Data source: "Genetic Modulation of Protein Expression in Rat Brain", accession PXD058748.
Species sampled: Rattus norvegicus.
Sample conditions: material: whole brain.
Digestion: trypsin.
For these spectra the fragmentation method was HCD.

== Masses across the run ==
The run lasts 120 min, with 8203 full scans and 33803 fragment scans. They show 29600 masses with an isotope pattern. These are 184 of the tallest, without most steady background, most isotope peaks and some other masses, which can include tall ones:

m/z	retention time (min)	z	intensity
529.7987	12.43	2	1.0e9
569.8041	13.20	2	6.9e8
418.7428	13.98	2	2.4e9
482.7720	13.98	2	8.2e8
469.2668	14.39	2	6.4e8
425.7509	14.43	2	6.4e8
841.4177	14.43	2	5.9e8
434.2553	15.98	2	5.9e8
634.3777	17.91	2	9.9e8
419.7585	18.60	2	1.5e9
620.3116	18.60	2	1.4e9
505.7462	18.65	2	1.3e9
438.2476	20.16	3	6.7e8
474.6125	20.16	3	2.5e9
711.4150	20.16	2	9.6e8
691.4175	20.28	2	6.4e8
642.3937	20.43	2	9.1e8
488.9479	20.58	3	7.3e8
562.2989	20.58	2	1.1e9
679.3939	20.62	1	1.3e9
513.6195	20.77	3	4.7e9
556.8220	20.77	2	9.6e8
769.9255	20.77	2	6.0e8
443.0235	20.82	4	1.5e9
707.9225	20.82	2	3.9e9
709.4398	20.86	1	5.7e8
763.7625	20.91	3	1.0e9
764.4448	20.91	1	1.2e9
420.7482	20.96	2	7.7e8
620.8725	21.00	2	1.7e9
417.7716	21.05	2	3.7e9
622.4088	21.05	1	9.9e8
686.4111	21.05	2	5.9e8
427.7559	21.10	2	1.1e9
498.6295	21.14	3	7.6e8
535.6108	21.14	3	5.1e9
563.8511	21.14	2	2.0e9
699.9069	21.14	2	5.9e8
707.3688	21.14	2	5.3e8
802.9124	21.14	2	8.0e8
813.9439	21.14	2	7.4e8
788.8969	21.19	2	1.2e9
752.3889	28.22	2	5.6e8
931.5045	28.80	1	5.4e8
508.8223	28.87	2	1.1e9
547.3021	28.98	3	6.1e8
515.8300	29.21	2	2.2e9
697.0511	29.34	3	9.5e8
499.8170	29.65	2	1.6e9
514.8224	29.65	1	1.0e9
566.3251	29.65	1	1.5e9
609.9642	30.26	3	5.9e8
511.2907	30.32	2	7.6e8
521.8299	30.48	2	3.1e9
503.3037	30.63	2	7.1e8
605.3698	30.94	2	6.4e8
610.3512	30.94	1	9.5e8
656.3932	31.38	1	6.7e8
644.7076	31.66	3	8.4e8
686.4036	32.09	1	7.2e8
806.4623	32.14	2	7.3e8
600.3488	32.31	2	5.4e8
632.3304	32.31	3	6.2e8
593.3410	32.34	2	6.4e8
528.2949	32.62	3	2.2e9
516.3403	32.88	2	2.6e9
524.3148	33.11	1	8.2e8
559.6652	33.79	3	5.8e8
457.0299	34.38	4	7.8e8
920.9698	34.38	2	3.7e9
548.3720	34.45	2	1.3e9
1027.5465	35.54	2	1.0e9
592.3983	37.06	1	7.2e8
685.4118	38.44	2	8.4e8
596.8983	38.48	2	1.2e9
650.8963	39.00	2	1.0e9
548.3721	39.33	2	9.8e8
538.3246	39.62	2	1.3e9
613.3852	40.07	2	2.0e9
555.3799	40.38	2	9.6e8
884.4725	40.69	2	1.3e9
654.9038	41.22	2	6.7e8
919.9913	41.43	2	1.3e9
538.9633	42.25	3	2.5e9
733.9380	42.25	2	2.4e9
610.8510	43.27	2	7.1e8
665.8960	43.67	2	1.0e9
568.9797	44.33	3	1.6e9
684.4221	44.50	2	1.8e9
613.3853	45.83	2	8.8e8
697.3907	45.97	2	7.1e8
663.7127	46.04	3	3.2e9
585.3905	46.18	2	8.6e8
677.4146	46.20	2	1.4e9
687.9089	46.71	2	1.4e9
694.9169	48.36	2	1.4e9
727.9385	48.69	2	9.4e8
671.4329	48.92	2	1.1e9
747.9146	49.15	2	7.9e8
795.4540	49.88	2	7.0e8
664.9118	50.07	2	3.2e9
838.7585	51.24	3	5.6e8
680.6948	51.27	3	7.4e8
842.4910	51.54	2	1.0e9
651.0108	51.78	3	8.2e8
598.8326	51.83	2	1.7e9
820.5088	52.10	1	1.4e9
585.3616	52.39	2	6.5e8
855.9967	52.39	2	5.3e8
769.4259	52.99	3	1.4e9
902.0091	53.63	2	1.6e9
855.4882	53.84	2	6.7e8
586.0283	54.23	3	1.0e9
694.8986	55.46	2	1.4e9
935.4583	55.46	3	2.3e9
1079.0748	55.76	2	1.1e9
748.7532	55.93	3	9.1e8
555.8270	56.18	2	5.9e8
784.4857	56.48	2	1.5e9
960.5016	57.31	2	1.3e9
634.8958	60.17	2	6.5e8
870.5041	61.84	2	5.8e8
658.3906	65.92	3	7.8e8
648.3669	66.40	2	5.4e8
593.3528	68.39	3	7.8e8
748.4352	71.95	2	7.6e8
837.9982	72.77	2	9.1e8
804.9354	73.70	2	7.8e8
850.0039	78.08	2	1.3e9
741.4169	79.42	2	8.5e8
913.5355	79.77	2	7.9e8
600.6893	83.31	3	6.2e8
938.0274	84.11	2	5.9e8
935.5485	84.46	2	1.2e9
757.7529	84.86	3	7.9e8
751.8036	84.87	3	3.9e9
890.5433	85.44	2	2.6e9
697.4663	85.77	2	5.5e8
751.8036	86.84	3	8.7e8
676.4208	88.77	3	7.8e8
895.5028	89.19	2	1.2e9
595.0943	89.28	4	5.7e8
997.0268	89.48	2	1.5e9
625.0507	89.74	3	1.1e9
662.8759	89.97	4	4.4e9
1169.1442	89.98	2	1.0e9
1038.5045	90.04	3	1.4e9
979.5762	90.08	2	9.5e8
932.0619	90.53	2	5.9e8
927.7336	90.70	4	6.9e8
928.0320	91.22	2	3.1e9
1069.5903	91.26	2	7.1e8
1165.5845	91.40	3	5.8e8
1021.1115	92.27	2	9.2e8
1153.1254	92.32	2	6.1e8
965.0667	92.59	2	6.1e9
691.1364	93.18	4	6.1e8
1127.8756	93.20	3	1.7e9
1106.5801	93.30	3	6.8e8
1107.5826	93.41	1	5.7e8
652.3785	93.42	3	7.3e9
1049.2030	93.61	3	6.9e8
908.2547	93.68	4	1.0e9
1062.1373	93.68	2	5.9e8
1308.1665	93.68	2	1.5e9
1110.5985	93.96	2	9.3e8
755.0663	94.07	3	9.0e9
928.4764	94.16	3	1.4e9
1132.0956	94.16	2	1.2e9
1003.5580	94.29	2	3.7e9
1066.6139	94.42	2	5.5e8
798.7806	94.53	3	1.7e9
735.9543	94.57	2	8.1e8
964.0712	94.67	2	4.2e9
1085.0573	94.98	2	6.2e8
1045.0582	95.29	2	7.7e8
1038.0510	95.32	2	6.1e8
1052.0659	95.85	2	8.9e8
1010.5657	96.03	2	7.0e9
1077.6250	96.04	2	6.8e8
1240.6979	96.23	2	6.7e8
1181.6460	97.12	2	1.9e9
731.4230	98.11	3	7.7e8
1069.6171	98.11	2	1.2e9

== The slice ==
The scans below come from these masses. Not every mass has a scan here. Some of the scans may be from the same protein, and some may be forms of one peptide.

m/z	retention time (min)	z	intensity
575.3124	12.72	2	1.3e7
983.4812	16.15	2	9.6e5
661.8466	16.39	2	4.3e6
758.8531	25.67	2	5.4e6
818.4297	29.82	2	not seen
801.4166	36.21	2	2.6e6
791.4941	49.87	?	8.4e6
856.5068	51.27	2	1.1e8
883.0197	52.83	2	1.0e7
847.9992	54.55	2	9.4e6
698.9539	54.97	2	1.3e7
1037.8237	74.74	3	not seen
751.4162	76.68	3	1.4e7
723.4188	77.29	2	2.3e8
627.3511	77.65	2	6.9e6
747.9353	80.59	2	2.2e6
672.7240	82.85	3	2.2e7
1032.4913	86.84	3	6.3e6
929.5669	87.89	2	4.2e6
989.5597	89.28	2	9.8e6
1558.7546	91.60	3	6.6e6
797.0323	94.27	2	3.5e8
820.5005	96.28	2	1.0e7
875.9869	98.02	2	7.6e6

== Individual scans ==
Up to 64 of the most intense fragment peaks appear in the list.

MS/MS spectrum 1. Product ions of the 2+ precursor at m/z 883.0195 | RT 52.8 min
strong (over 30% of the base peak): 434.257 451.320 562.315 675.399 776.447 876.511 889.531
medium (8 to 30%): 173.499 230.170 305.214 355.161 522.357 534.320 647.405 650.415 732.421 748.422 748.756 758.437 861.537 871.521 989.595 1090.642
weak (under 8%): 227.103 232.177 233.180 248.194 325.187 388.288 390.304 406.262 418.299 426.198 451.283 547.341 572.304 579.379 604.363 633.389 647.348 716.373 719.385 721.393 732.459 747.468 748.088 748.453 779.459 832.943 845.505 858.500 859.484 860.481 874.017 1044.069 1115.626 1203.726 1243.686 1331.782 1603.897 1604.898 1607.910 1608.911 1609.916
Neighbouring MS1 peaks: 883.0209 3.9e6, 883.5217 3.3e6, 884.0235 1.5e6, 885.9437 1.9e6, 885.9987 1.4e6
Possible identities: {"[TMTpro]-EQITLPEQAK[TMTpro]": "99%"}
Marked peaks: 876.511 (y5) | 776.447 (b4) | 562.315 (b2) | 434.257 (b1) | 889.531 (b5) | 675.399 (b3) | 451.320 (y1) | 522.357 (y2) | 305.214 (cleaved tag) | 871.521 (b5-H2O) | 758.437 (b4-H2O) | 650.415 (y3) | 647.405 (a3) | 989.595 (y6) | 1090.642 (y7) | 861.537 (a5) | 534.320 (a2) | 355.161 (int(PEQ)) | 633.389 (y3-NH3) | 406.262 (a1) | 779.459 (y4) | 426.198 (int(PEQA)) | 1115.626 (b7) | 858.500 (y5-H2O) | 1243.686 (b8) | 1203.726 (y8) | 874.017 (precursor-H2O²⁺) | 859.484 (y5-NH3) | 227.103 (int(PE)) | 748.453 (a4) | 1331.782 (y9)

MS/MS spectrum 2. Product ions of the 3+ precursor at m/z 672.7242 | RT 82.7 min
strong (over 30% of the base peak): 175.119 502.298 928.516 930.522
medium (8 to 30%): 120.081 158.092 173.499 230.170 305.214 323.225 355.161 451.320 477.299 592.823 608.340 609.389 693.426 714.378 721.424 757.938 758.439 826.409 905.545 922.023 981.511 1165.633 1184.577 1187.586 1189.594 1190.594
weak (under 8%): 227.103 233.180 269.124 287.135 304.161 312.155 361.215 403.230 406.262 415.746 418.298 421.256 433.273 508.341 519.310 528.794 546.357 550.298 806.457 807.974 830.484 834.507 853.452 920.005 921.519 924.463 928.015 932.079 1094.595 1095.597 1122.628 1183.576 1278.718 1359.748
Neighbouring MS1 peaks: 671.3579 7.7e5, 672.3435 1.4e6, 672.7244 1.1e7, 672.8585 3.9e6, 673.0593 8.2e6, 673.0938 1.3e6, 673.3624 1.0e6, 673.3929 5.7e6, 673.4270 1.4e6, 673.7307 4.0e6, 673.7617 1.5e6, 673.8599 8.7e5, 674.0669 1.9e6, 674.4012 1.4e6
Possible identities: {"[TMTpro]-TAMLLALQRPDVVER": "99%"}
Marked peaks: 175.119 (y1) | 502.298 (y4) | 608.340 (b3) | 721.424 (b4) | 714.378 (y6) | 758.439 (b11²⁺ isotope) | 757.938 (b11²⁺) | 158.092 (y1-NH3) | 305.214 (cleaved tag) | 477.299 (b2) | 693.426 (a4) | 1165.633 (y10-NH3) | 922.023 (b14²⁺ isotope) | 905.545 (b6) | 981.511 (y8-NH3) | 834.507 (b5) | 1095.597 (y9-NH3 isotope) | 406.262 (b1) | 1094.595 (y9-NH3) | 287.135 (y2-NH3) | 312.155 (int(PDV)) | 403.230 (y3) | 853.452 (y7-NH3) | 304.161 (y2) | 1278.718 (y11-NH3) | 921.519 (b14²⁺)

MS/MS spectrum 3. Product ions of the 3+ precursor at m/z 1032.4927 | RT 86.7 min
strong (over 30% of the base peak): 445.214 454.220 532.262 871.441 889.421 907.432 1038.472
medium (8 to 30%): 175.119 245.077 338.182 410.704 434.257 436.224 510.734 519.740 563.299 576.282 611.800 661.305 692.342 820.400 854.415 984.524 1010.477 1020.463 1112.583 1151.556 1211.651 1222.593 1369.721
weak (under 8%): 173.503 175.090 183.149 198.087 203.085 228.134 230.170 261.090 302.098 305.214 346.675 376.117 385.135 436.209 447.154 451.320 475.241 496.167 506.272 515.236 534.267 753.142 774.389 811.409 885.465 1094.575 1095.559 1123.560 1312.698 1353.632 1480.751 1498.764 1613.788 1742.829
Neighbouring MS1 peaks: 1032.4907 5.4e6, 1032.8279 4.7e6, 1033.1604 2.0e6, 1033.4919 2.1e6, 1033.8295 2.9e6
Possible identities: {"[TMTpro]-EEEQSMLAMEDEGTVQLPLEGHYR": "99%"}
Marked peaks: 871.441 (y7) | 1038.472 (b6) | 907.432 (b5) | 445.214 (int(LAME)) | 889.421 (b5-H2O) | 532.262 (y4) | 1222.593 (b8) | 1112.583 (y9) | 984.524 (y8) | 1151.556 (b7) | 820.400 (b4) | 692.342 (b3) | 563.299 (b2) | 1211.651 (y10) | 1369.721 (y12) | 1020.463 (b6-H2O) | 434.257 (b1) | 436.224 (y7²⁺) | 854.415 (y7-NH3) | 661.305 (y5) | 1010.477 (a6) | 245.077 (int(ED)) | 338.182 (y2) | 175.119 (y1) | 261.090 (int(ME)) | 1095.559 (y9-NH3) | 774.389 (y6) | 376.117 (int(MED)) | 1353.632 (b9) | 228.134 (int(VQ)) | 305.214 (cleaved tag) | 1312.698 (y11) | 1613.788 (y14) | 534.267 (int(PLEGH)) | 515.236 (y4-NH3) | 1498.764 (y13) | 475.241 (y3) | 175.090 (int(AM-CO)) | 203.085 (int(AM)) | 302.098 (int(DEG)) | 1123.560 (a7) | 1742.829 (y15) | 447.154 (int(AMED)) | 1094.575 (y9-H2O) | 1480.751 (y13-H2O)

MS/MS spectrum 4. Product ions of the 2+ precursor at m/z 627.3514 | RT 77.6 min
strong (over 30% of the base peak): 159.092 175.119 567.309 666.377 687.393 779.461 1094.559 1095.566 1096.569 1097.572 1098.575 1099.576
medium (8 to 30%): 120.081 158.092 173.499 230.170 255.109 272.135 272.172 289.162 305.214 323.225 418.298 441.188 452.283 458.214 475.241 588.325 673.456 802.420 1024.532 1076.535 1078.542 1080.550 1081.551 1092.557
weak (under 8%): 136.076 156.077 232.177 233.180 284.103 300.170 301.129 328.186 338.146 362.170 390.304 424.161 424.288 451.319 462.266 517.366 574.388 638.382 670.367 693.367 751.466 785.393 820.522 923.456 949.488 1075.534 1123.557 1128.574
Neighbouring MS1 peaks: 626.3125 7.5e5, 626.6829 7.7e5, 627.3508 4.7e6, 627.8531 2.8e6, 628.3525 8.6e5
Possible identities: {"[TMTpro]-FDVIWNR": "99%"}
Marked peaks: 687.393 (y5) | 175.119 (y1) | 567.309 (b2) | 666.377 (b3) | 159.092 (Imm-W) | 779.461 (b4) | 272.135 (y2-NH3) | 458.214 (y3-NH3) | 158.092 (y1-NH3) | 475.241 (y3) | 305.214 (cleaved tag) | 289.162 (y2) | 588.325 (y4) | 802.420 (y6) | 452.283 (b1) | 120.081 (Imm-F) | 301.129 (int(WN)) | 424.288 (a1) | 670.367 (y5-NH3) | 638.382 (a3) | 785.393 (y6-NH3) | 751.466 (a4) | 300.170 (int(IW)) | 328.186 (int(DVI))

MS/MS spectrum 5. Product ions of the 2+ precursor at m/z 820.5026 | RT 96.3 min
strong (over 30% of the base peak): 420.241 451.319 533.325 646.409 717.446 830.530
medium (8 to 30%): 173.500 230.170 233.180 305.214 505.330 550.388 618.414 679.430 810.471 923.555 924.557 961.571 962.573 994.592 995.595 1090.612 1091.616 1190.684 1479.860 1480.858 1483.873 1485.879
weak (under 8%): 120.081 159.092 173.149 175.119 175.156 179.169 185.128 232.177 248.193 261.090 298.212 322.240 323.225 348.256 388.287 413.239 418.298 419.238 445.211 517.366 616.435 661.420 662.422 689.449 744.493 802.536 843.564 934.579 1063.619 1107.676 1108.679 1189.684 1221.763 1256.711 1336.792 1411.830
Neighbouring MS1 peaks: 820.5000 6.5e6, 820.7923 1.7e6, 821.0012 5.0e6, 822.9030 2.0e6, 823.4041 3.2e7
Possible identities: {"[TMTpro]-DILALMEVK[TMTpro]": "99%"}
Marked peaks: 420.241 (b1) | 451.319 (y1) | 717.446 (b4) | 646.409 (b3) | 533.325 (b2) | 830.530 (b5) | 550.388 (y2) | 305.214 (cleaved tag) | 679.430 (y3) | 810.471 (y4) | 962.573 (b6 isotope) | 924.557 (y5 isotope) | 923.555 (y5) | 961.571 (b6) | 1090.612 (b7) | 995.595 (y6 isotope) | 505.330 (a2) | 994.592 (y6) | 618.414 (a3) | 1107.676 (y7) | 298.212 (int(ILA)) | 689.449 (a4) | 1189.684 (b8) | 261.090 (int(ME)) | 802.536 (a5) | 445.211 (int(ALME)) | 661.420 (y3-H2O) | 185.128 (int(LA))

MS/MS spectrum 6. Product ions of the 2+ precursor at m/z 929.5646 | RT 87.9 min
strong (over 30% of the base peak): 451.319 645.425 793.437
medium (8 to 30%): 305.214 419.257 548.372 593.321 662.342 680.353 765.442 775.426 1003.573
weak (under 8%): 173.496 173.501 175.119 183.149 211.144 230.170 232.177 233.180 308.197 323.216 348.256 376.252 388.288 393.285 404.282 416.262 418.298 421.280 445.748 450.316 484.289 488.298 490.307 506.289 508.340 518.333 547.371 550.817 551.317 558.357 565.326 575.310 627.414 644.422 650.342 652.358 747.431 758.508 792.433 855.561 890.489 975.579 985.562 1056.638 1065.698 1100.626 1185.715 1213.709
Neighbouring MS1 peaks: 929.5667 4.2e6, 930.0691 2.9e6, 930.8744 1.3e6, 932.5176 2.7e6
Possible identities: {"[TMTpro]-NSSSLPLPLPPK[TMTpro]": "99%"}
Marked peaks: 645.425 (y3) | 793.437 (b5) | 451.319 (y1) | 680.353 (b4) | 548.372 (y2) | 1003.573 (b7) | 765.442 (a5) | 775.426 (b5-H2O) | 593.321 (b3) | 419.257 (b1) | 305.214 (cleaved tag) | 662.342 (b4-H2O) | 855.561 (y5) | 1213.709 (b9) | 211.144 (int(LP)) | 183.149 (int(LP-CO)) | 890.489 (b6) | 975.579 (a7) | 506.289 (b2) | 652.358 (a4) | 1065.698 (y7) | 627.414 (y3-H2O) | 308.197 (int(PLP)) | 1185.715 (a9) | 758.508 (y4) | 575.310 (b3-H2O) | 421.280 (int(LPLP)) | 565.326 (a3) | 1100.626 (b8) | 518.333 (int(PLPLP)) | 985.562 (b7-H2O)

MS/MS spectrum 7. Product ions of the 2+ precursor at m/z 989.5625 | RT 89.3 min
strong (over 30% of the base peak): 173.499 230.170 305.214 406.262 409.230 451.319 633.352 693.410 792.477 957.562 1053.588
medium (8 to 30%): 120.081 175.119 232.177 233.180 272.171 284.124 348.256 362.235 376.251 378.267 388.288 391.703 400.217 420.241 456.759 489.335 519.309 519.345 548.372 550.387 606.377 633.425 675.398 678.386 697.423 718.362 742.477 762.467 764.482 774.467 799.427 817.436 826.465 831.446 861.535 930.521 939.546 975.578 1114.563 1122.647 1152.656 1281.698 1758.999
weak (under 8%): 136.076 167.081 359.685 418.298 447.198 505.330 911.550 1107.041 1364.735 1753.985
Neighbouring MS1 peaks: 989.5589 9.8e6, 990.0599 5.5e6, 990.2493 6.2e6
Possible identities: {"[TMTpro]-TLSSVFNVEM[Oxidation]VK[TMTpro]": "99%"}
Marked peaks: 451.319 (y1) | 957.562 (precursor-CH4SO²⁺) | 406.262 (b1) | 305.214 (cleaved tag) | 693.410 (b4) | 792.477 (b5) | 1053.588 (b7) | 519.345 (b2) | 633.425 (y3-CH4SO) | 550.387 (y2) | 939.546 (b6) | 606.377 (b3) | 1152.656 (b8) | 762.467 (y4-CH4SO) | 1281.698 (b9) | 1122.647 (y7-CH4SO) | 975.578 (y6-CH4SO) | 764.482 (a5) | 675.398 (b4-H2O) | 774.467 (b5-H2O) | 120.081 (Imm-F) | 697.423 (y3) | 861.535 (y5-CH4SO) | 378.267 (a1) | 826.465 (y4) | 1364.735 (b10-CH4SO) | 911.550 (a6)

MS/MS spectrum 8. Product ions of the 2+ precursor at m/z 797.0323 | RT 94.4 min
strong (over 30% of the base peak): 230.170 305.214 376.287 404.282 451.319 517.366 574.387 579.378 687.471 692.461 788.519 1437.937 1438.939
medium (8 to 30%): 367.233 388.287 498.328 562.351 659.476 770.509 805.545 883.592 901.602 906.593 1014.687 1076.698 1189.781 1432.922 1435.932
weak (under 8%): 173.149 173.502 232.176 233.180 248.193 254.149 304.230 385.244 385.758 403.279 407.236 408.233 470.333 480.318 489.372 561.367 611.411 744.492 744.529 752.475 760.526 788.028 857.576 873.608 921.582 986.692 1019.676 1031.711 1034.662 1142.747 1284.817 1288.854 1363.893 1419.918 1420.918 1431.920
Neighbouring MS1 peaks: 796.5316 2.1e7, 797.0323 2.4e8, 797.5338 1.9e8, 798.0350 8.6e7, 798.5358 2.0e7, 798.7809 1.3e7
Possible identities: {"[TMTpro]-VLGLTLLQK[TMTpro]": "99%"}
Marked peaks: 404.282 (b1) | 305.214 (cleaved tag) | 451.319 (y1) | 376.287 (a1) | 574.387 (b3) | 788.519 (b5) | 517.366 (b2) | 687.471 (b4) | 579.378 (y2) | 692.461 (y3) | 901.602 (b6) | 1014.687 (b7) | 883.592 (b6-H2O) | 805.545 (y4) | 906.593 (y5) | 770.509 (b5-H2O) | 1076.698 (y7) | 659.476 (a4) | 1189.781 (y8) | 562.351 (y2-NH3) | 385.244 (int(LGLT)) | 1142.747 (b8) | 489.372 (a2) | 873.608 (a6) | 561.367 (y2-H2O) | 1019.676 (y6) | 760.526 (a5) | 986.692 (a7) | 788.028 (precursor-H2O²⁺) | 403.279 (y4²⁺)

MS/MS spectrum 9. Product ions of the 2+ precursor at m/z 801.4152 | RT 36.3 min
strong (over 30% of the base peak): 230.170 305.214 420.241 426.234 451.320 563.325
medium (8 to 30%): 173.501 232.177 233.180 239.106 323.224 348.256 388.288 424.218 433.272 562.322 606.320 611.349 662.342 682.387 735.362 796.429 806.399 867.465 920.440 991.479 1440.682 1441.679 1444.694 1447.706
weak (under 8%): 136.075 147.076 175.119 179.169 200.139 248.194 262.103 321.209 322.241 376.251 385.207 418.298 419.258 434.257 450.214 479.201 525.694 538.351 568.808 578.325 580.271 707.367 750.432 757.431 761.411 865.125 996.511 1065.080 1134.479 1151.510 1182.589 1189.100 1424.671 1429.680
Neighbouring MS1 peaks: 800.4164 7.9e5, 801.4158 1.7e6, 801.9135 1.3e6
Possible identities: {"[TMTpro]-DWEANAC[Carbamidomethyl]K[TMTpro]": "99%"}
Marked peaks: 420.241 (b1) | 305.214 (cleaved tag) | 451.320 (y1) | 735.362 (b3) | 611.349 (y2) | 867.465 (y5) | 920.440 (b5) | 682.387 (y3) | 806.399 (b4) | 796.429 (y4) | 991.479 (b6) | 606.320 (b2) | 707.367 (a3) | 996.511 (y6) | 578.325 (a2) | 1182.589 (y7) | 1134.479 (b7-NH3) | 1151.510 (b7)

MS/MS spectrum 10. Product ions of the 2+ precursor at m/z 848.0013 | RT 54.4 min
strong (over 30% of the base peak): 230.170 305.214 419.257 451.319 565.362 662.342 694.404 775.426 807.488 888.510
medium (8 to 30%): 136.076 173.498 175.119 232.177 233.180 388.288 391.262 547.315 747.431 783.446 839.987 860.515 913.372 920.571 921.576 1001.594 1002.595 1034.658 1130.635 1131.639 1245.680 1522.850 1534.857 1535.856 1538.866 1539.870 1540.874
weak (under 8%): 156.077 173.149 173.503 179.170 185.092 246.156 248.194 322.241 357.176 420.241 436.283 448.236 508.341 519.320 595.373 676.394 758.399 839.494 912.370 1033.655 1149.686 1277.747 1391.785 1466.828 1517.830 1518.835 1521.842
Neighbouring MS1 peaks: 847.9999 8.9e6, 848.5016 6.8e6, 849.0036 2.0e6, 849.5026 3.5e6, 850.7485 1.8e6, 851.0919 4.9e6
Possible identities: {"[TMTpro]-NQDLILENK[TMTpro]": "99%"}
Marked peaks: 662.342 (b3) | 775.426 (b4) | 888.510 (b5) | 451.319 (y1) | 305.214 (cleaved tag) | 419.257 (b1) | 565.362 (y2) | 807.488 (y4) | 694.404 (y3) | 1001.594 (b6) | 547.315 (b2) | 1130.635 (b7) | 860.515 (a5) | 391.262 (a1) | 747.431 (a4) | 920.571 (y5) | 1033.655 (y6) | 519.320 (a2) | 676.394 (y3-H2O) | 357.176 (int(QDL)) | 758.399 (b4-NH3) | 839.494 (precursor-NH3²⁺)

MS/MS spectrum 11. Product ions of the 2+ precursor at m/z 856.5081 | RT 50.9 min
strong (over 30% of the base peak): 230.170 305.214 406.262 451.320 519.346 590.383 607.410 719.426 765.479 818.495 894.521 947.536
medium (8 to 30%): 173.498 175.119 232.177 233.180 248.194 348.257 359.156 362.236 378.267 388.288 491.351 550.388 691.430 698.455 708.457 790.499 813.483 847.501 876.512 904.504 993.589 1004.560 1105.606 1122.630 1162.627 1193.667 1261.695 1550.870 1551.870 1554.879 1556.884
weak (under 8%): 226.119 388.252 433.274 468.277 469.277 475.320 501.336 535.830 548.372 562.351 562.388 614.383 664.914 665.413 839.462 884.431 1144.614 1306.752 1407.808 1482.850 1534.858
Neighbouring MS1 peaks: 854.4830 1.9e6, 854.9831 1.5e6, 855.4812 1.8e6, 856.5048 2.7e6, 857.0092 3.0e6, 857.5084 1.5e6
Possible identities: {"[TMTpro]-TIAEVEGTGVK[TMTpro]": "99%"}
Marked peaks: 451.320 (y1) | 406.262 (b1) | 719.426 (b4) | 765.479 (y5) | 590.383 (b3) | 305.214 (cleaved tag) | 519.346 (b2) | 818.495 (b5) | 607.410 (y3) | 947.536 (b6) | 894.521 (y6) | 708.457 (y4) | 993.589 (y7) | 550.388 (y2) | 1162.627 (b9) | 1004.560 (b7) | 876.512 (y6-H2O) | 847.501 (precursor-H2O²⁺) | 1193.667 (y9) | 1105.606 (b8) | 1261.695 (b10) | 491.351 (a2) | 1122.630 (y8) | 378.267 (a1) | 691.430 (y4-NH3) | 790.499 (a5) | 562.388 (a3) | 501.336 (b2-H2O) | 1306.752 (y10) | 1144.614 (b9-H2O)

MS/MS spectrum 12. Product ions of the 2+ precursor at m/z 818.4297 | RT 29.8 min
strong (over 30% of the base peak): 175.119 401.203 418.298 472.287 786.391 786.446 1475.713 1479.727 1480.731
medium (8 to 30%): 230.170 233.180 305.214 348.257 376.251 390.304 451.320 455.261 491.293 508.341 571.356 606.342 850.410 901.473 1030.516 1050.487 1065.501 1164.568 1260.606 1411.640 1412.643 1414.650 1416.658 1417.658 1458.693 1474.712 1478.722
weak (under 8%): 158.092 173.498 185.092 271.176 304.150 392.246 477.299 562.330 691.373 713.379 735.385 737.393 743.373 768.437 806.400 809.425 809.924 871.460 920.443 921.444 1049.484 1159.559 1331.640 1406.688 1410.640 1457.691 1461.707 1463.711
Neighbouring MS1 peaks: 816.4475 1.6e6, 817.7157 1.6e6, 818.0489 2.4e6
Possible identities: {"[TMTpro]-ATEEDSQVPSIR": "99%"}
Marked peaks: 786.446 (y7) | 472.287 (y4) | 175.119 (y1) | 455.261 (y4-NH3) | 376.251 (b1) | 305.214 (cleaved tag) | 850.410 (b5) | 1065.501 (b7) | 1260.606 (y11) | 901.473 (y8) | 1164.568 (b8) | 1030.516 (y9) | 348.257 (a1) | 571.356 (y5) | 606.342 (b3) | 735.385 (b4) | 1159.559 (y10) | 271.176 (y2-NH3) | 158.092 (y1-NH3) | 477.299 (b2) | 809.924 (precursor-H2O²⁺ isotope) | 768.437 (y7-H2O) | 809.425 (precursor-H2O²⁺) | 185.092 (int(PS))

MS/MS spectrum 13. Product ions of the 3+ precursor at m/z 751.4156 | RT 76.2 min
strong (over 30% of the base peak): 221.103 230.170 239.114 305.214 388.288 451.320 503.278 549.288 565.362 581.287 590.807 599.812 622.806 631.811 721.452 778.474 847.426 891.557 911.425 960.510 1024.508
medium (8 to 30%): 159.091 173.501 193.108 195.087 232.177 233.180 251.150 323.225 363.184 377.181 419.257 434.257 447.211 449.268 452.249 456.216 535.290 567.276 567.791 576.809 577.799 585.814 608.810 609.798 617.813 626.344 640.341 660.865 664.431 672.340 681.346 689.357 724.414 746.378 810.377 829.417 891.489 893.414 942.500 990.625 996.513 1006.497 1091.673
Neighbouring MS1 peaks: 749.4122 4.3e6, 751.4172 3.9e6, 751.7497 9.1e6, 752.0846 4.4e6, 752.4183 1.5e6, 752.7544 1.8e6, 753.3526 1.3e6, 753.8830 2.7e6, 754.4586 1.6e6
Possible identities: {"[TMTpro]-M[Oxidation]DWGTLHTVIGGVNK[TMTpro]": "99%"}
Marked peaks: 778.474 (y5) | 451.320 (y1) | 565.362 (y2) | 622.806 (b8-H2O²⁺) | 891.557 (y6) | 305.214 (cleaved tag) | 1024.508 (b6) | 503.278 (b2-CH4SO) | 960.510 (b6-CH4SO) | 581.287 (b7²⁺) | 911.425 (b5) | 631.811 (b8²⁺) | 721.452 (y4) | 847.426 (b5-CH4SO) | 239.114 (int(HT)) | 221.103 (int(HT-H2O)) | 567.276 (b2) | 664.431 (y3) | 893.414 (b5-H2O) | 746.378 (b4-CH4SO) | 990.625 (y7) | 672.340 (b9-H2O²⁺) | 1006.497 (b6-H2O) | 1091.673 (y8) | 810.377 (b4) | 996.513 (a6) | 689.357 (b3-CH4SO) | 452.249 (b1) | 159.091 (Imm-W) | 251.150 (int(LH)) | 681.346 (b9²⁺)

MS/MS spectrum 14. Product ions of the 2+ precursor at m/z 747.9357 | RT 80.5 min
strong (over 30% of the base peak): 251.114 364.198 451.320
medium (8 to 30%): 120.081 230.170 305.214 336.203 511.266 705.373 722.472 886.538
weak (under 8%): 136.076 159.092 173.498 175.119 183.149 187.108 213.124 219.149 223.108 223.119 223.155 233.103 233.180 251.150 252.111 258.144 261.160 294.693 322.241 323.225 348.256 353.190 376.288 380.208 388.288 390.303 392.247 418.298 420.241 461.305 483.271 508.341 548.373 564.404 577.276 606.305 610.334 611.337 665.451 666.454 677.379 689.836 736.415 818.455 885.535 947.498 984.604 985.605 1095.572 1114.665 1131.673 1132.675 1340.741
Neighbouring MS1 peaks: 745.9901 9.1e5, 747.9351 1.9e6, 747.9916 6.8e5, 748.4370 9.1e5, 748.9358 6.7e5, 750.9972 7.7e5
Possible identities: {"[Acetyl]-AHIFVYGTLK[TMTpro]": "99%"}
Marked peaks: 251.114 (b2) | 364.198 (b3) | 451.320 (y1) | 511.266 (b4) | 305.214 (cleaved tag) | 336.203 (a3) | 120.081 (Imm-F) | 722.472 (y4) | 885.535 (y5) | 564.404 (y2) | 136.076 (Imm-Y) | 223.119 (a2) | 610.334 (b5) | 223.155 (int(HI-CO)) | 251.150 (int(HI)) | 985.605 (y6 isotope) | 665.451 (y3) | 233.103 (b2-H2O) | 1131.673 (y7) | 261.160 (int(IF)) | 984.604 (y6) | 483.271 (a4)

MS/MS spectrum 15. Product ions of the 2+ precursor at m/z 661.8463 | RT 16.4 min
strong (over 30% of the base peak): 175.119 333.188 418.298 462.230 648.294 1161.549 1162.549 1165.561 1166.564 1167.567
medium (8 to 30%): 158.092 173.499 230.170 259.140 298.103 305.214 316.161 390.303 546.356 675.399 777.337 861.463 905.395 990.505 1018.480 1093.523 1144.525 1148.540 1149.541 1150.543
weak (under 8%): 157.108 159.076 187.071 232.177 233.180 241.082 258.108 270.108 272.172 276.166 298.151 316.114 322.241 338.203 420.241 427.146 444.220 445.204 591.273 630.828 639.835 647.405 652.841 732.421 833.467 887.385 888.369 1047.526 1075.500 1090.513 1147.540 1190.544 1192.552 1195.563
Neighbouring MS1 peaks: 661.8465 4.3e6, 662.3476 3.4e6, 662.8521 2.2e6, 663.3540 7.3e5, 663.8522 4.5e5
Possible identities: {"[TMTpro]-LQEGEEGTR": "99%"}
Marked peaks: 333.188 (y3) | 648.294 (y6) | 462.230 (y4) | 175.119 (y1) | 418.298 (b1) | 305.214 (cleaved tag) | 546.356 (b2) | 861.463 (b5) | 905.395 (y8) | 390.303 (a1) | 675.399 (b3) | 158.092 (y1-NH3) | 990.505 (b6) | 316.161 (y3-NH3) | 777.337 (y7) | 259.140 (y2-NH3) | 298.103 (int(EGE-H2O)) | 833.467 (a5) | 732.421 (b4) | 187.071 (int(EG)) | 258.108 (int(QE)) | 888.369 (y8-NH3) | 445.204 (y4-NH3) | 1047.526 (b7) | 316.114 (int(EGE)) | 276.166 (y2) | 444.220 (y4-H2O) | 652.841 (precursor-H2O²⁺) | 887.385 (y8-H2O) | 159.076 (int(GT)) | 647.405 (a3) | 157.108 (y1-H2O) | 591.273 (y5)

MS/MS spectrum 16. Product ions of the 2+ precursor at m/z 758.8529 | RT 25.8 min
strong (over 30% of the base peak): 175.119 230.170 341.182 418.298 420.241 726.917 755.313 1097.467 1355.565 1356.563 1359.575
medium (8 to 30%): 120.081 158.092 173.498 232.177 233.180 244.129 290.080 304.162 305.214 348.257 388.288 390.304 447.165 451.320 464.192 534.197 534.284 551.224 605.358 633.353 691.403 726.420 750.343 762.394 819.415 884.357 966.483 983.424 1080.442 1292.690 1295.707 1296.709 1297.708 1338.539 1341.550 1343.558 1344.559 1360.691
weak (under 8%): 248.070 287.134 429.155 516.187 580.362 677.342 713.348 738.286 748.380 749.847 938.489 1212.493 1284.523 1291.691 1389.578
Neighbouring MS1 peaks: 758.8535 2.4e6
Possible identities: {"[TMTpro]-DNVEGFSC[Carbamidomethyl]ER": "99%"}
Marked peaks: 1097.467 (y9) | 755.313 (y6) | 175.119 (y1) | 420.241 (b1) | 305.214 (cleaved tag) | 762.394 (b4) | 819.415 (b5) | 534.284 (b2) | 633.353 (b3) | 884.357 (y7) | 447.165 (y3-NH3) | 1080.442 (y9-NH3) | 551.224 (y4) | 534.197 (y4-NH3) | 120.081 (Imm-F) | 605.358 (a3) | 966.483 (b6) | 983.424 (y8) | 304.162 (y2) | 158.092 (y1-NH3) | 290.080 (int(C[Carbamidomethyl]E)) | 750.343 (precursor-NH3²⁺) | 464.192 (y3) | 738.286 (y6-NH3) | 248.070 (int(SC[Carbamidomethyl])) | 749.847 (precursor-H2O²⁺) | 938.489 (a6) | 287.134 (y2-NH3)

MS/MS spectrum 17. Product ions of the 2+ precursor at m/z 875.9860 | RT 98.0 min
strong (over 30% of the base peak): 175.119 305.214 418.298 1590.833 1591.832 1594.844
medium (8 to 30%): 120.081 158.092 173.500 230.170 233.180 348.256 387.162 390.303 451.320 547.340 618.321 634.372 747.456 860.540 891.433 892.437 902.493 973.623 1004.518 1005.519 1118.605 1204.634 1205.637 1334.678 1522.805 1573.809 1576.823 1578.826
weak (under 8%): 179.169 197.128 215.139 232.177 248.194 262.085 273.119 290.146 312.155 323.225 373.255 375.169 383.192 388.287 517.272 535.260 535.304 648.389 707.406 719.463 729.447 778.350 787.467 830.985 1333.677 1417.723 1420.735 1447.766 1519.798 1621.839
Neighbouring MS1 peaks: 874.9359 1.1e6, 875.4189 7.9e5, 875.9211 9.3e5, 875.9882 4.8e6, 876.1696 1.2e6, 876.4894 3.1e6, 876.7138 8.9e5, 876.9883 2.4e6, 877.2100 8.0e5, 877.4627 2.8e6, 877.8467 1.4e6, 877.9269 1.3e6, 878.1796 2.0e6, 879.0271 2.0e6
Possible identities: {"[TMTpro]-LESLLLC[Carbamidomethyl]TLNDR": "99%"}
Marked peaks: 175.119 (y1) | 418.298 (b1) | 305.214 (cleaved tag) | 747.456 (b4) | 390.303 (a1) | 860.540 (b5) | 547.340 (b2) | 634.372 (b3) | 387.162 (y3-NH3) | 973.623 (b6) | 1204.634 (y10) | 618.321 (y5) | 891.433 (y7) | 158.092 (y1-NH3) | 1004.518 (y8) | 290.146 (y2) | 273.119 (y2-NH3) | 375.169 (int(LC[Carbamidomethyl]T)) | 517.272 (y4) | 778.350 (y6) | 1333.677 (y11) | 719.463 (a4) | 729.447 (b4-H2O)

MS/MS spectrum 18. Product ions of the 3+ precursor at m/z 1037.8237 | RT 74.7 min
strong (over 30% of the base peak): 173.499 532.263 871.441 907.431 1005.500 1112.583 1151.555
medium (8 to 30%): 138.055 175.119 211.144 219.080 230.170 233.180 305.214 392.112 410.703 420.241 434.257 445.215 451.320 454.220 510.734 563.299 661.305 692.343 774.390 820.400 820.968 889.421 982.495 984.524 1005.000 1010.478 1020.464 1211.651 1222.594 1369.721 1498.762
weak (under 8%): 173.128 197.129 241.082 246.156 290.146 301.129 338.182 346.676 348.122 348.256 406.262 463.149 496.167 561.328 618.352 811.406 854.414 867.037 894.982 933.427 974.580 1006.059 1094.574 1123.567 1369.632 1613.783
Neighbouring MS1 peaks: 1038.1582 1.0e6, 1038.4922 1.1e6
Compared with scan 3, this peptide measures about 15.99 Da heavier. Shared peaks include that scan's y6, y7, y8, y9, y10, y12, y13 and y14. Moved by the same mass: scan 3's b9 to 1369.632.
Possible identities: {"[TMTpro]-EEEQSMLAM[Oxidation]EDEGTVQLPLEGHYR": "99%"}
Marked peaks: 871.441 (y7) | 1151.555 (b7) | 907.431 (b5) | 1112.583 (y9) | 532.263 (y4) | 820.400 (b4) | 984.524 (y8) | 434.257 (b1) | 175.119 (y1) | 1222.594 (b8) | 563.299 (b2) | 305.214 (cleaved tag) | 889.421 (b5-H2O) | 692.343 (b3) | 661.305 (y5) | 1020.464 (b6-H2O) | 1211.651 (y10) | 1369.721 (y12) | 392.112 (int(M[Oxidation]ED)) | 219.080 (int(SM)) | 1498.762 (y13) | 774.390 (y6) | 211.144 (int(LP)) | 338.182 (y2) | 406.262 (a1) | 1123.567 (a7) | 1094.574 (y9-H2O) | 1613.783 (y14) | 301.129 (int(HY)) | 1369.632 (b9) | 463.149 (int(AM[Oxidation]ED)) | 854.414 (y7-NH3) | 348.122 (int(AM[Oxidation]E))

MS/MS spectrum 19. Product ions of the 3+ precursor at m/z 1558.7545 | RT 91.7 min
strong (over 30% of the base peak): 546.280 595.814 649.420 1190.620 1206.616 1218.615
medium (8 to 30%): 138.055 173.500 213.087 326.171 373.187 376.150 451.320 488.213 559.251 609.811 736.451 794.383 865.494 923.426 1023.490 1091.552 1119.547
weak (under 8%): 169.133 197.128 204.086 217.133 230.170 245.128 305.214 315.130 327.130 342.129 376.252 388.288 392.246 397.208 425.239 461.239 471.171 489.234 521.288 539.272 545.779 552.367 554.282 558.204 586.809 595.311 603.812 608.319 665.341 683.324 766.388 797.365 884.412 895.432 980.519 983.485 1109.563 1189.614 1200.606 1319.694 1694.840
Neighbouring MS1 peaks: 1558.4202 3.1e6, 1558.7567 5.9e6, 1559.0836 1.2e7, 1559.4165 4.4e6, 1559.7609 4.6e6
Possible identities: {"[TMTpro]-SESGEEM[Oxidation]LVPFQDAPVEVEENTELPDYLPEDESPTK[TMTpro]": "90%"}
Marked peaks: 649.420 (y3) | 546.280 (y7-H2O²⁺) | 1206.616 (y8) | 1218.615 (b9-CH4SO) | 736.451 (y4) | 451.320 (y1) | 376.150 (int(PDY)) | 326.171 (int(PVE)) | 488.213 (int(PFQD)) | 923.426 (b6) | 1091.552 (y7-H2O) | 373.187 (int(PFQ)) | 794.383 (b5) | 559.251 (int(PFQDA)) | 865.494 (y5) | 1119.547 (b8-CH4SO) | 980.519 (y6) | 305.214 (cleaved tag) | 521.288 (b2) | 603.812 (y8²⁺) | 425.239 (int(PVEV)) | 489.234 (int(EM[Oxidation]LV)) | 552.367 (y2) | 608.319 (b3) | 665.341 (b4) | 342.129 (int(PED)) | 1319.694 (y9) | 1109.563 (y7) | 392.246 (b1) | 1694.840 (y12) | 554.282 (int(PVEVE)) | 683.324 (int(PVEVEE)) | 558.204 (int(PEDES)) | 471.171 (int(PEDE)) | 397.208 (int(APVE)) | 895.432 (a6) | 766.388 (a5) | 315.130 (int(QDA))

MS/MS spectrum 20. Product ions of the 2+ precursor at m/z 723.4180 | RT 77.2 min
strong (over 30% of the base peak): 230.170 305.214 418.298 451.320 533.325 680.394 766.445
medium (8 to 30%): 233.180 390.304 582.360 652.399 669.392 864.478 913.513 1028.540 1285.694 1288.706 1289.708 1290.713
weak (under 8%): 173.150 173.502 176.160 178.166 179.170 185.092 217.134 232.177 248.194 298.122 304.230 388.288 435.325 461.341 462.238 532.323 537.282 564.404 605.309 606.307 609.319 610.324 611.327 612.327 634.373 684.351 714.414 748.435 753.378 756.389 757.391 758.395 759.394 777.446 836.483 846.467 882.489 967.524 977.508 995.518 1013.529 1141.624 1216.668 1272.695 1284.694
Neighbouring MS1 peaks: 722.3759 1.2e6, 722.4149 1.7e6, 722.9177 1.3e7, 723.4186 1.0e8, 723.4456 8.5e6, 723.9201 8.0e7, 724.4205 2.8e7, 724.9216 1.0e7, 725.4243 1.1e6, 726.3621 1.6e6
Possible identities: {"[TMTpro]-LDFPSMK[TMTpro]": "99%"}
Marked peaks: 533.325 (b2) | 766.445 (y4) | 451.320 (y1) | 418.298 (b1) | 680.394 (b3) | 305.214 (cleaved tag) | 913.513 (y5) | 390.304 (a1) | 582.360 (y2) | 652.399 (a3) | 1028.540 (y6) | 864.478 (b5) | 669.392 (y3) | 995.518 (b6) | 777.446 (b4) | 967.524 (a6) | 836.483 (a5) | 846.467 (b5-H2O) | 185.092 (int(PS)) | 748.435 (y4-H2O) | 977.508 (b6-H2O) | 714.414 (precursor-H2O²⁺)

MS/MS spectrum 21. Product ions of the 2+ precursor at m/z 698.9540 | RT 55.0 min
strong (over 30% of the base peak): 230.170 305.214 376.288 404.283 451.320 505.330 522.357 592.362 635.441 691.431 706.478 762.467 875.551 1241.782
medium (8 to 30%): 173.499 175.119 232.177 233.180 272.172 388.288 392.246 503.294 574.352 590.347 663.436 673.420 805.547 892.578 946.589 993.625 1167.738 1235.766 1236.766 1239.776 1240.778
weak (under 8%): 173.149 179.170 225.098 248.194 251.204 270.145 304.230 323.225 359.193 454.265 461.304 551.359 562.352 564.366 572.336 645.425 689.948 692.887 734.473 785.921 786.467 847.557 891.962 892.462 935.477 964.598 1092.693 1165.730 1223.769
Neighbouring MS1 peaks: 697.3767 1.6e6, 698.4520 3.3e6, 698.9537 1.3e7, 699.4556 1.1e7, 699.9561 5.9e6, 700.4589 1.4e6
Possible identities: {"[TMTpro]-VTSVALAK[TMTpro]": "99%"}
Marked peaks: 404.283 (b1) | 762.467 (b5) | 451.320 (y1) | 522.357 (y2) | 305.214 (cleaved tag) | 706.478 (y4) | 875.551 (b6) | 592.362 (b3) | 691.431 (b4) | 376.288 (a1) | 635.441 (y3) | 505.330 (b2) | 993.625 (y7) | 946.589 (b7) | 663.436 (a4) | 892.578 (y6) | 673.420 (b4-H2O) | 574.352 (b3-H2O) | 805.547 (y5) | 689.948 (precursor-H2O²⁺) | 847.557 (a6) | 564.366 (a3) | 359.193 (int(TSVA)) | 734.473 (a5)

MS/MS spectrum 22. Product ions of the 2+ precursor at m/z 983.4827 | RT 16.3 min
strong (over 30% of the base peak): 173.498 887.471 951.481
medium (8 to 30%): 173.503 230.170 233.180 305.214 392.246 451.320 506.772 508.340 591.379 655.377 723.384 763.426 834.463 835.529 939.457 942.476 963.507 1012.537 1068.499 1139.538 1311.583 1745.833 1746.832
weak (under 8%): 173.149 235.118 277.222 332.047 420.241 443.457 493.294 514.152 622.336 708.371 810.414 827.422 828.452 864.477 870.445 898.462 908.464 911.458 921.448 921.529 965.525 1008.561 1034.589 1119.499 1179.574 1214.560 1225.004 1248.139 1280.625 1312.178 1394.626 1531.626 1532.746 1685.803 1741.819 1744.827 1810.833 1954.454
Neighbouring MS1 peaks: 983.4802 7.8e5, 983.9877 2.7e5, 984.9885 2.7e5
Possible identities: {"[TMTpro]-SETTSEEAGDM[Oxidation]GK[TMTpro]": "99%"}
Marked peaks: 951.481 (precursor-CH4SO²⁺) | 591.379 (y3-CH4SO) | 508.340 (y2) | 305.214 (cleaved tag) | 1139.538 (b8) | 451.320 (y1) | 392.246 (b1) | 1068.499 (b7) | 1311.583 (b10) | 939.457 (b6) | 834.463 (y6-CH4SO) | 723.384 (b4) | 763.426 (y5-CH4SO) | 655.377 (y3) | 963.507 (y7-CH4SO) | 810.414 (b5) | 622.336 (b3) | 921.448 (b6-H2O) | 493.294 (a2) | 898.462 (y6) | 827.422 (y5) | 1280.625 (y10-CH4SO) | 1394.626 (b11-CH4SO) | 911.458 (a6) | 1179.574 (y9-CH4SO)

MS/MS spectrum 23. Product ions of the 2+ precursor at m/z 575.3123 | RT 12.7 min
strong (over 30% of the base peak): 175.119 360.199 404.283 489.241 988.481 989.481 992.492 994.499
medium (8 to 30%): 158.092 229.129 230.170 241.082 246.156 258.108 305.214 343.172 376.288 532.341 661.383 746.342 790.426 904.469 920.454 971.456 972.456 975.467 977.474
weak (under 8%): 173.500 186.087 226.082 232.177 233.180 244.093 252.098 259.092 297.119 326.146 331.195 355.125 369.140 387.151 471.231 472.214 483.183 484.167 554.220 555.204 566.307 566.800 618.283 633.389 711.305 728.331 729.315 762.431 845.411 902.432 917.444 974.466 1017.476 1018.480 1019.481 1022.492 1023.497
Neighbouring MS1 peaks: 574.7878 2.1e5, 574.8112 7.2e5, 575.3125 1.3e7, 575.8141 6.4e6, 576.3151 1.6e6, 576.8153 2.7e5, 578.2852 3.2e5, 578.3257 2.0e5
Possible identities: {"[TMTpro]-VQEENAR": "99%"}
Marked peaks: 175.119 (y1) | 404.283 (b1) | 360.199 (y3) | 489.241 (y4) | 661.383 (b3) | 532.341 (b2) | 158.092 (y1-NH3) | 343.172 (y3-NH3) | 790.426 (b4) | 305.214 (cleaved tag) | 246.156 (y2) | 376.288 (a1) | 746.342 (y6) | 229.129 (y2-NH3) | 258.108 (int(QE)) | 904.469 (b5) | 241.082 (int(EE-H2O)) | 387.151 (int(QEE)) | 729.315 (y6-NH3) | 618.283 (y5) | 633.389 (a3) | 186.087 (int(NA)) | 369.140 (int(QEE-H2O)) | 244.093 (int(EN)) | 762.431 (a4) | 226.082 (int(EN-H2O)) | 472.214 (y4-NH3) | 566.307 (precursor-H2O²⁺) | 728.331 (y6-H2O) | 471.231 (y4-H2O) | 259.092 (int(EE)) | 566.800 (precursor-NH3²⁺)

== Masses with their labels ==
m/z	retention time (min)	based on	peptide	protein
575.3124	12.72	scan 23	[TMTpro]-VQEENAR	Mia3
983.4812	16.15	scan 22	[TMTpro]-SETTSEEAGDM[Oxidation]GK[TMTpro]	Mia3
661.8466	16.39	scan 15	[TMTpro]-LQEGEEGTR	Tenm1
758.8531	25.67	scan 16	[TMTpro]-DNVEGFSC[Carbamidomethyl]ER	Lamc1
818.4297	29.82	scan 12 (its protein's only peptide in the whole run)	[TMTpro]-ATEEDSQVPSIR	Galnt1 (rests on one peptide)
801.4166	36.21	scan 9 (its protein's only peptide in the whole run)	[TMTpro]-DWEANAC[Carbamidomethyl]K[TMTpro]	Gfpt1 (rests on one peptide)
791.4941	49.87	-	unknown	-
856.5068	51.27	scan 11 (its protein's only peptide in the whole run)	[TMTpro]-TIAEVEGTGVK[TMTpro]	Arrdc1 (rests on one peptide)
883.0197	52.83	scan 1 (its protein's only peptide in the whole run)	[TMTpro]-EQITLPEQAK[TMTpro]	Ubxn7 (rests on one peptide)
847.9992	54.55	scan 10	[TMTpro]-NQDLILENK[TMTpro]	Mia3
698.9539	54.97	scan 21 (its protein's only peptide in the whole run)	[TMTpro]-VTSVALAK[TMTpro]	Plbd2 (rests on one peptide)
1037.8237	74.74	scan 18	[TMTpro]-EEEQSMLAM[Oxidation]EDEGTVQLPLEGHYR	Slc4a10
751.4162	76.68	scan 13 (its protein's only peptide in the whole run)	[TMTpro]-M[Oxidation]DWGTLHTVIGGVNK[TMTpro]	Gjb6 (rests on one peptide)
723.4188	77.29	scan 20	[TMTpro]-LDFPSMK[TMTpro]	Glo1
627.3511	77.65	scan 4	[TMTpro]-FDVIWNR	Atpaf1
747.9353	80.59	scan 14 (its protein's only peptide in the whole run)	[Acetyl]-AHIFVYGTLK[TMTpro]	Ggact (rests on one peptide)
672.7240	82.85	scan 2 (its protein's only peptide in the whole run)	[TMTpro]-TAMLLALQRPDVVER	Abhd11 (rests on one peptide)
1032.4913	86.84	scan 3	[TMTpro]-EEEQSMLAMEDEGTVQLPLEGHYR	Slc4a10
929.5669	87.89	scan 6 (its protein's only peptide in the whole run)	[TMTpro]-NSSSLPLPLPPK[TMTpro]	Pik3cb (rests on one peptide)
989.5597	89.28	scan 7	[TMTpro]-TLSSVFNVEM[Oxidation]VK[TMTpro]	Atpaf1
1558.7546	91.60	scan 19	[TMTpro]-SESGEEM[Oxidation]LVPFQDAPVEVEENTELPDYLPEDESPTK[TMTpro]	Armc1
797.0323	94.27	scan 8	[TMTpro]-VLGLTLLQK[TMTpro]	Glo1
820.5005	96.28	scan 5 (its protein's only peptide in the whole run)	[TMTpro]-DILALMEVK[TMTpro]	Thap11 (rests on one peptide)
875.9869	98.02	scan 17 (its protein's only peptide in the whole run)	[TMTpro]-LESLLLC[Carbamidomethyl]TLNDR	Rasa1 (rests on one peptide)

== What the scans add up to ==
- Scans 4 and 7: 2 peptides of ATP synthase mitochondrial F1 complex assembly factor 1 (Predicted), isoform CRA_a (Atpaf1, A6JZ48). These scans cover residues 163-174 and 204-210 of its 348 residues.
- Scans 8 and 20: 2 peptides of Lactoylglutathione lyase (Glo1, Q6P7Q4). These scans cover residues 52-67 of its 184 residues.
- Scans 10, 22 and 23: 3 peptides of MIA SH3 domain ER export factor 3 (Mia3, A0ABK0LMS4). These scans cover residues 777-789, 1366-1374 and 1415-1421 of its 1968 residues.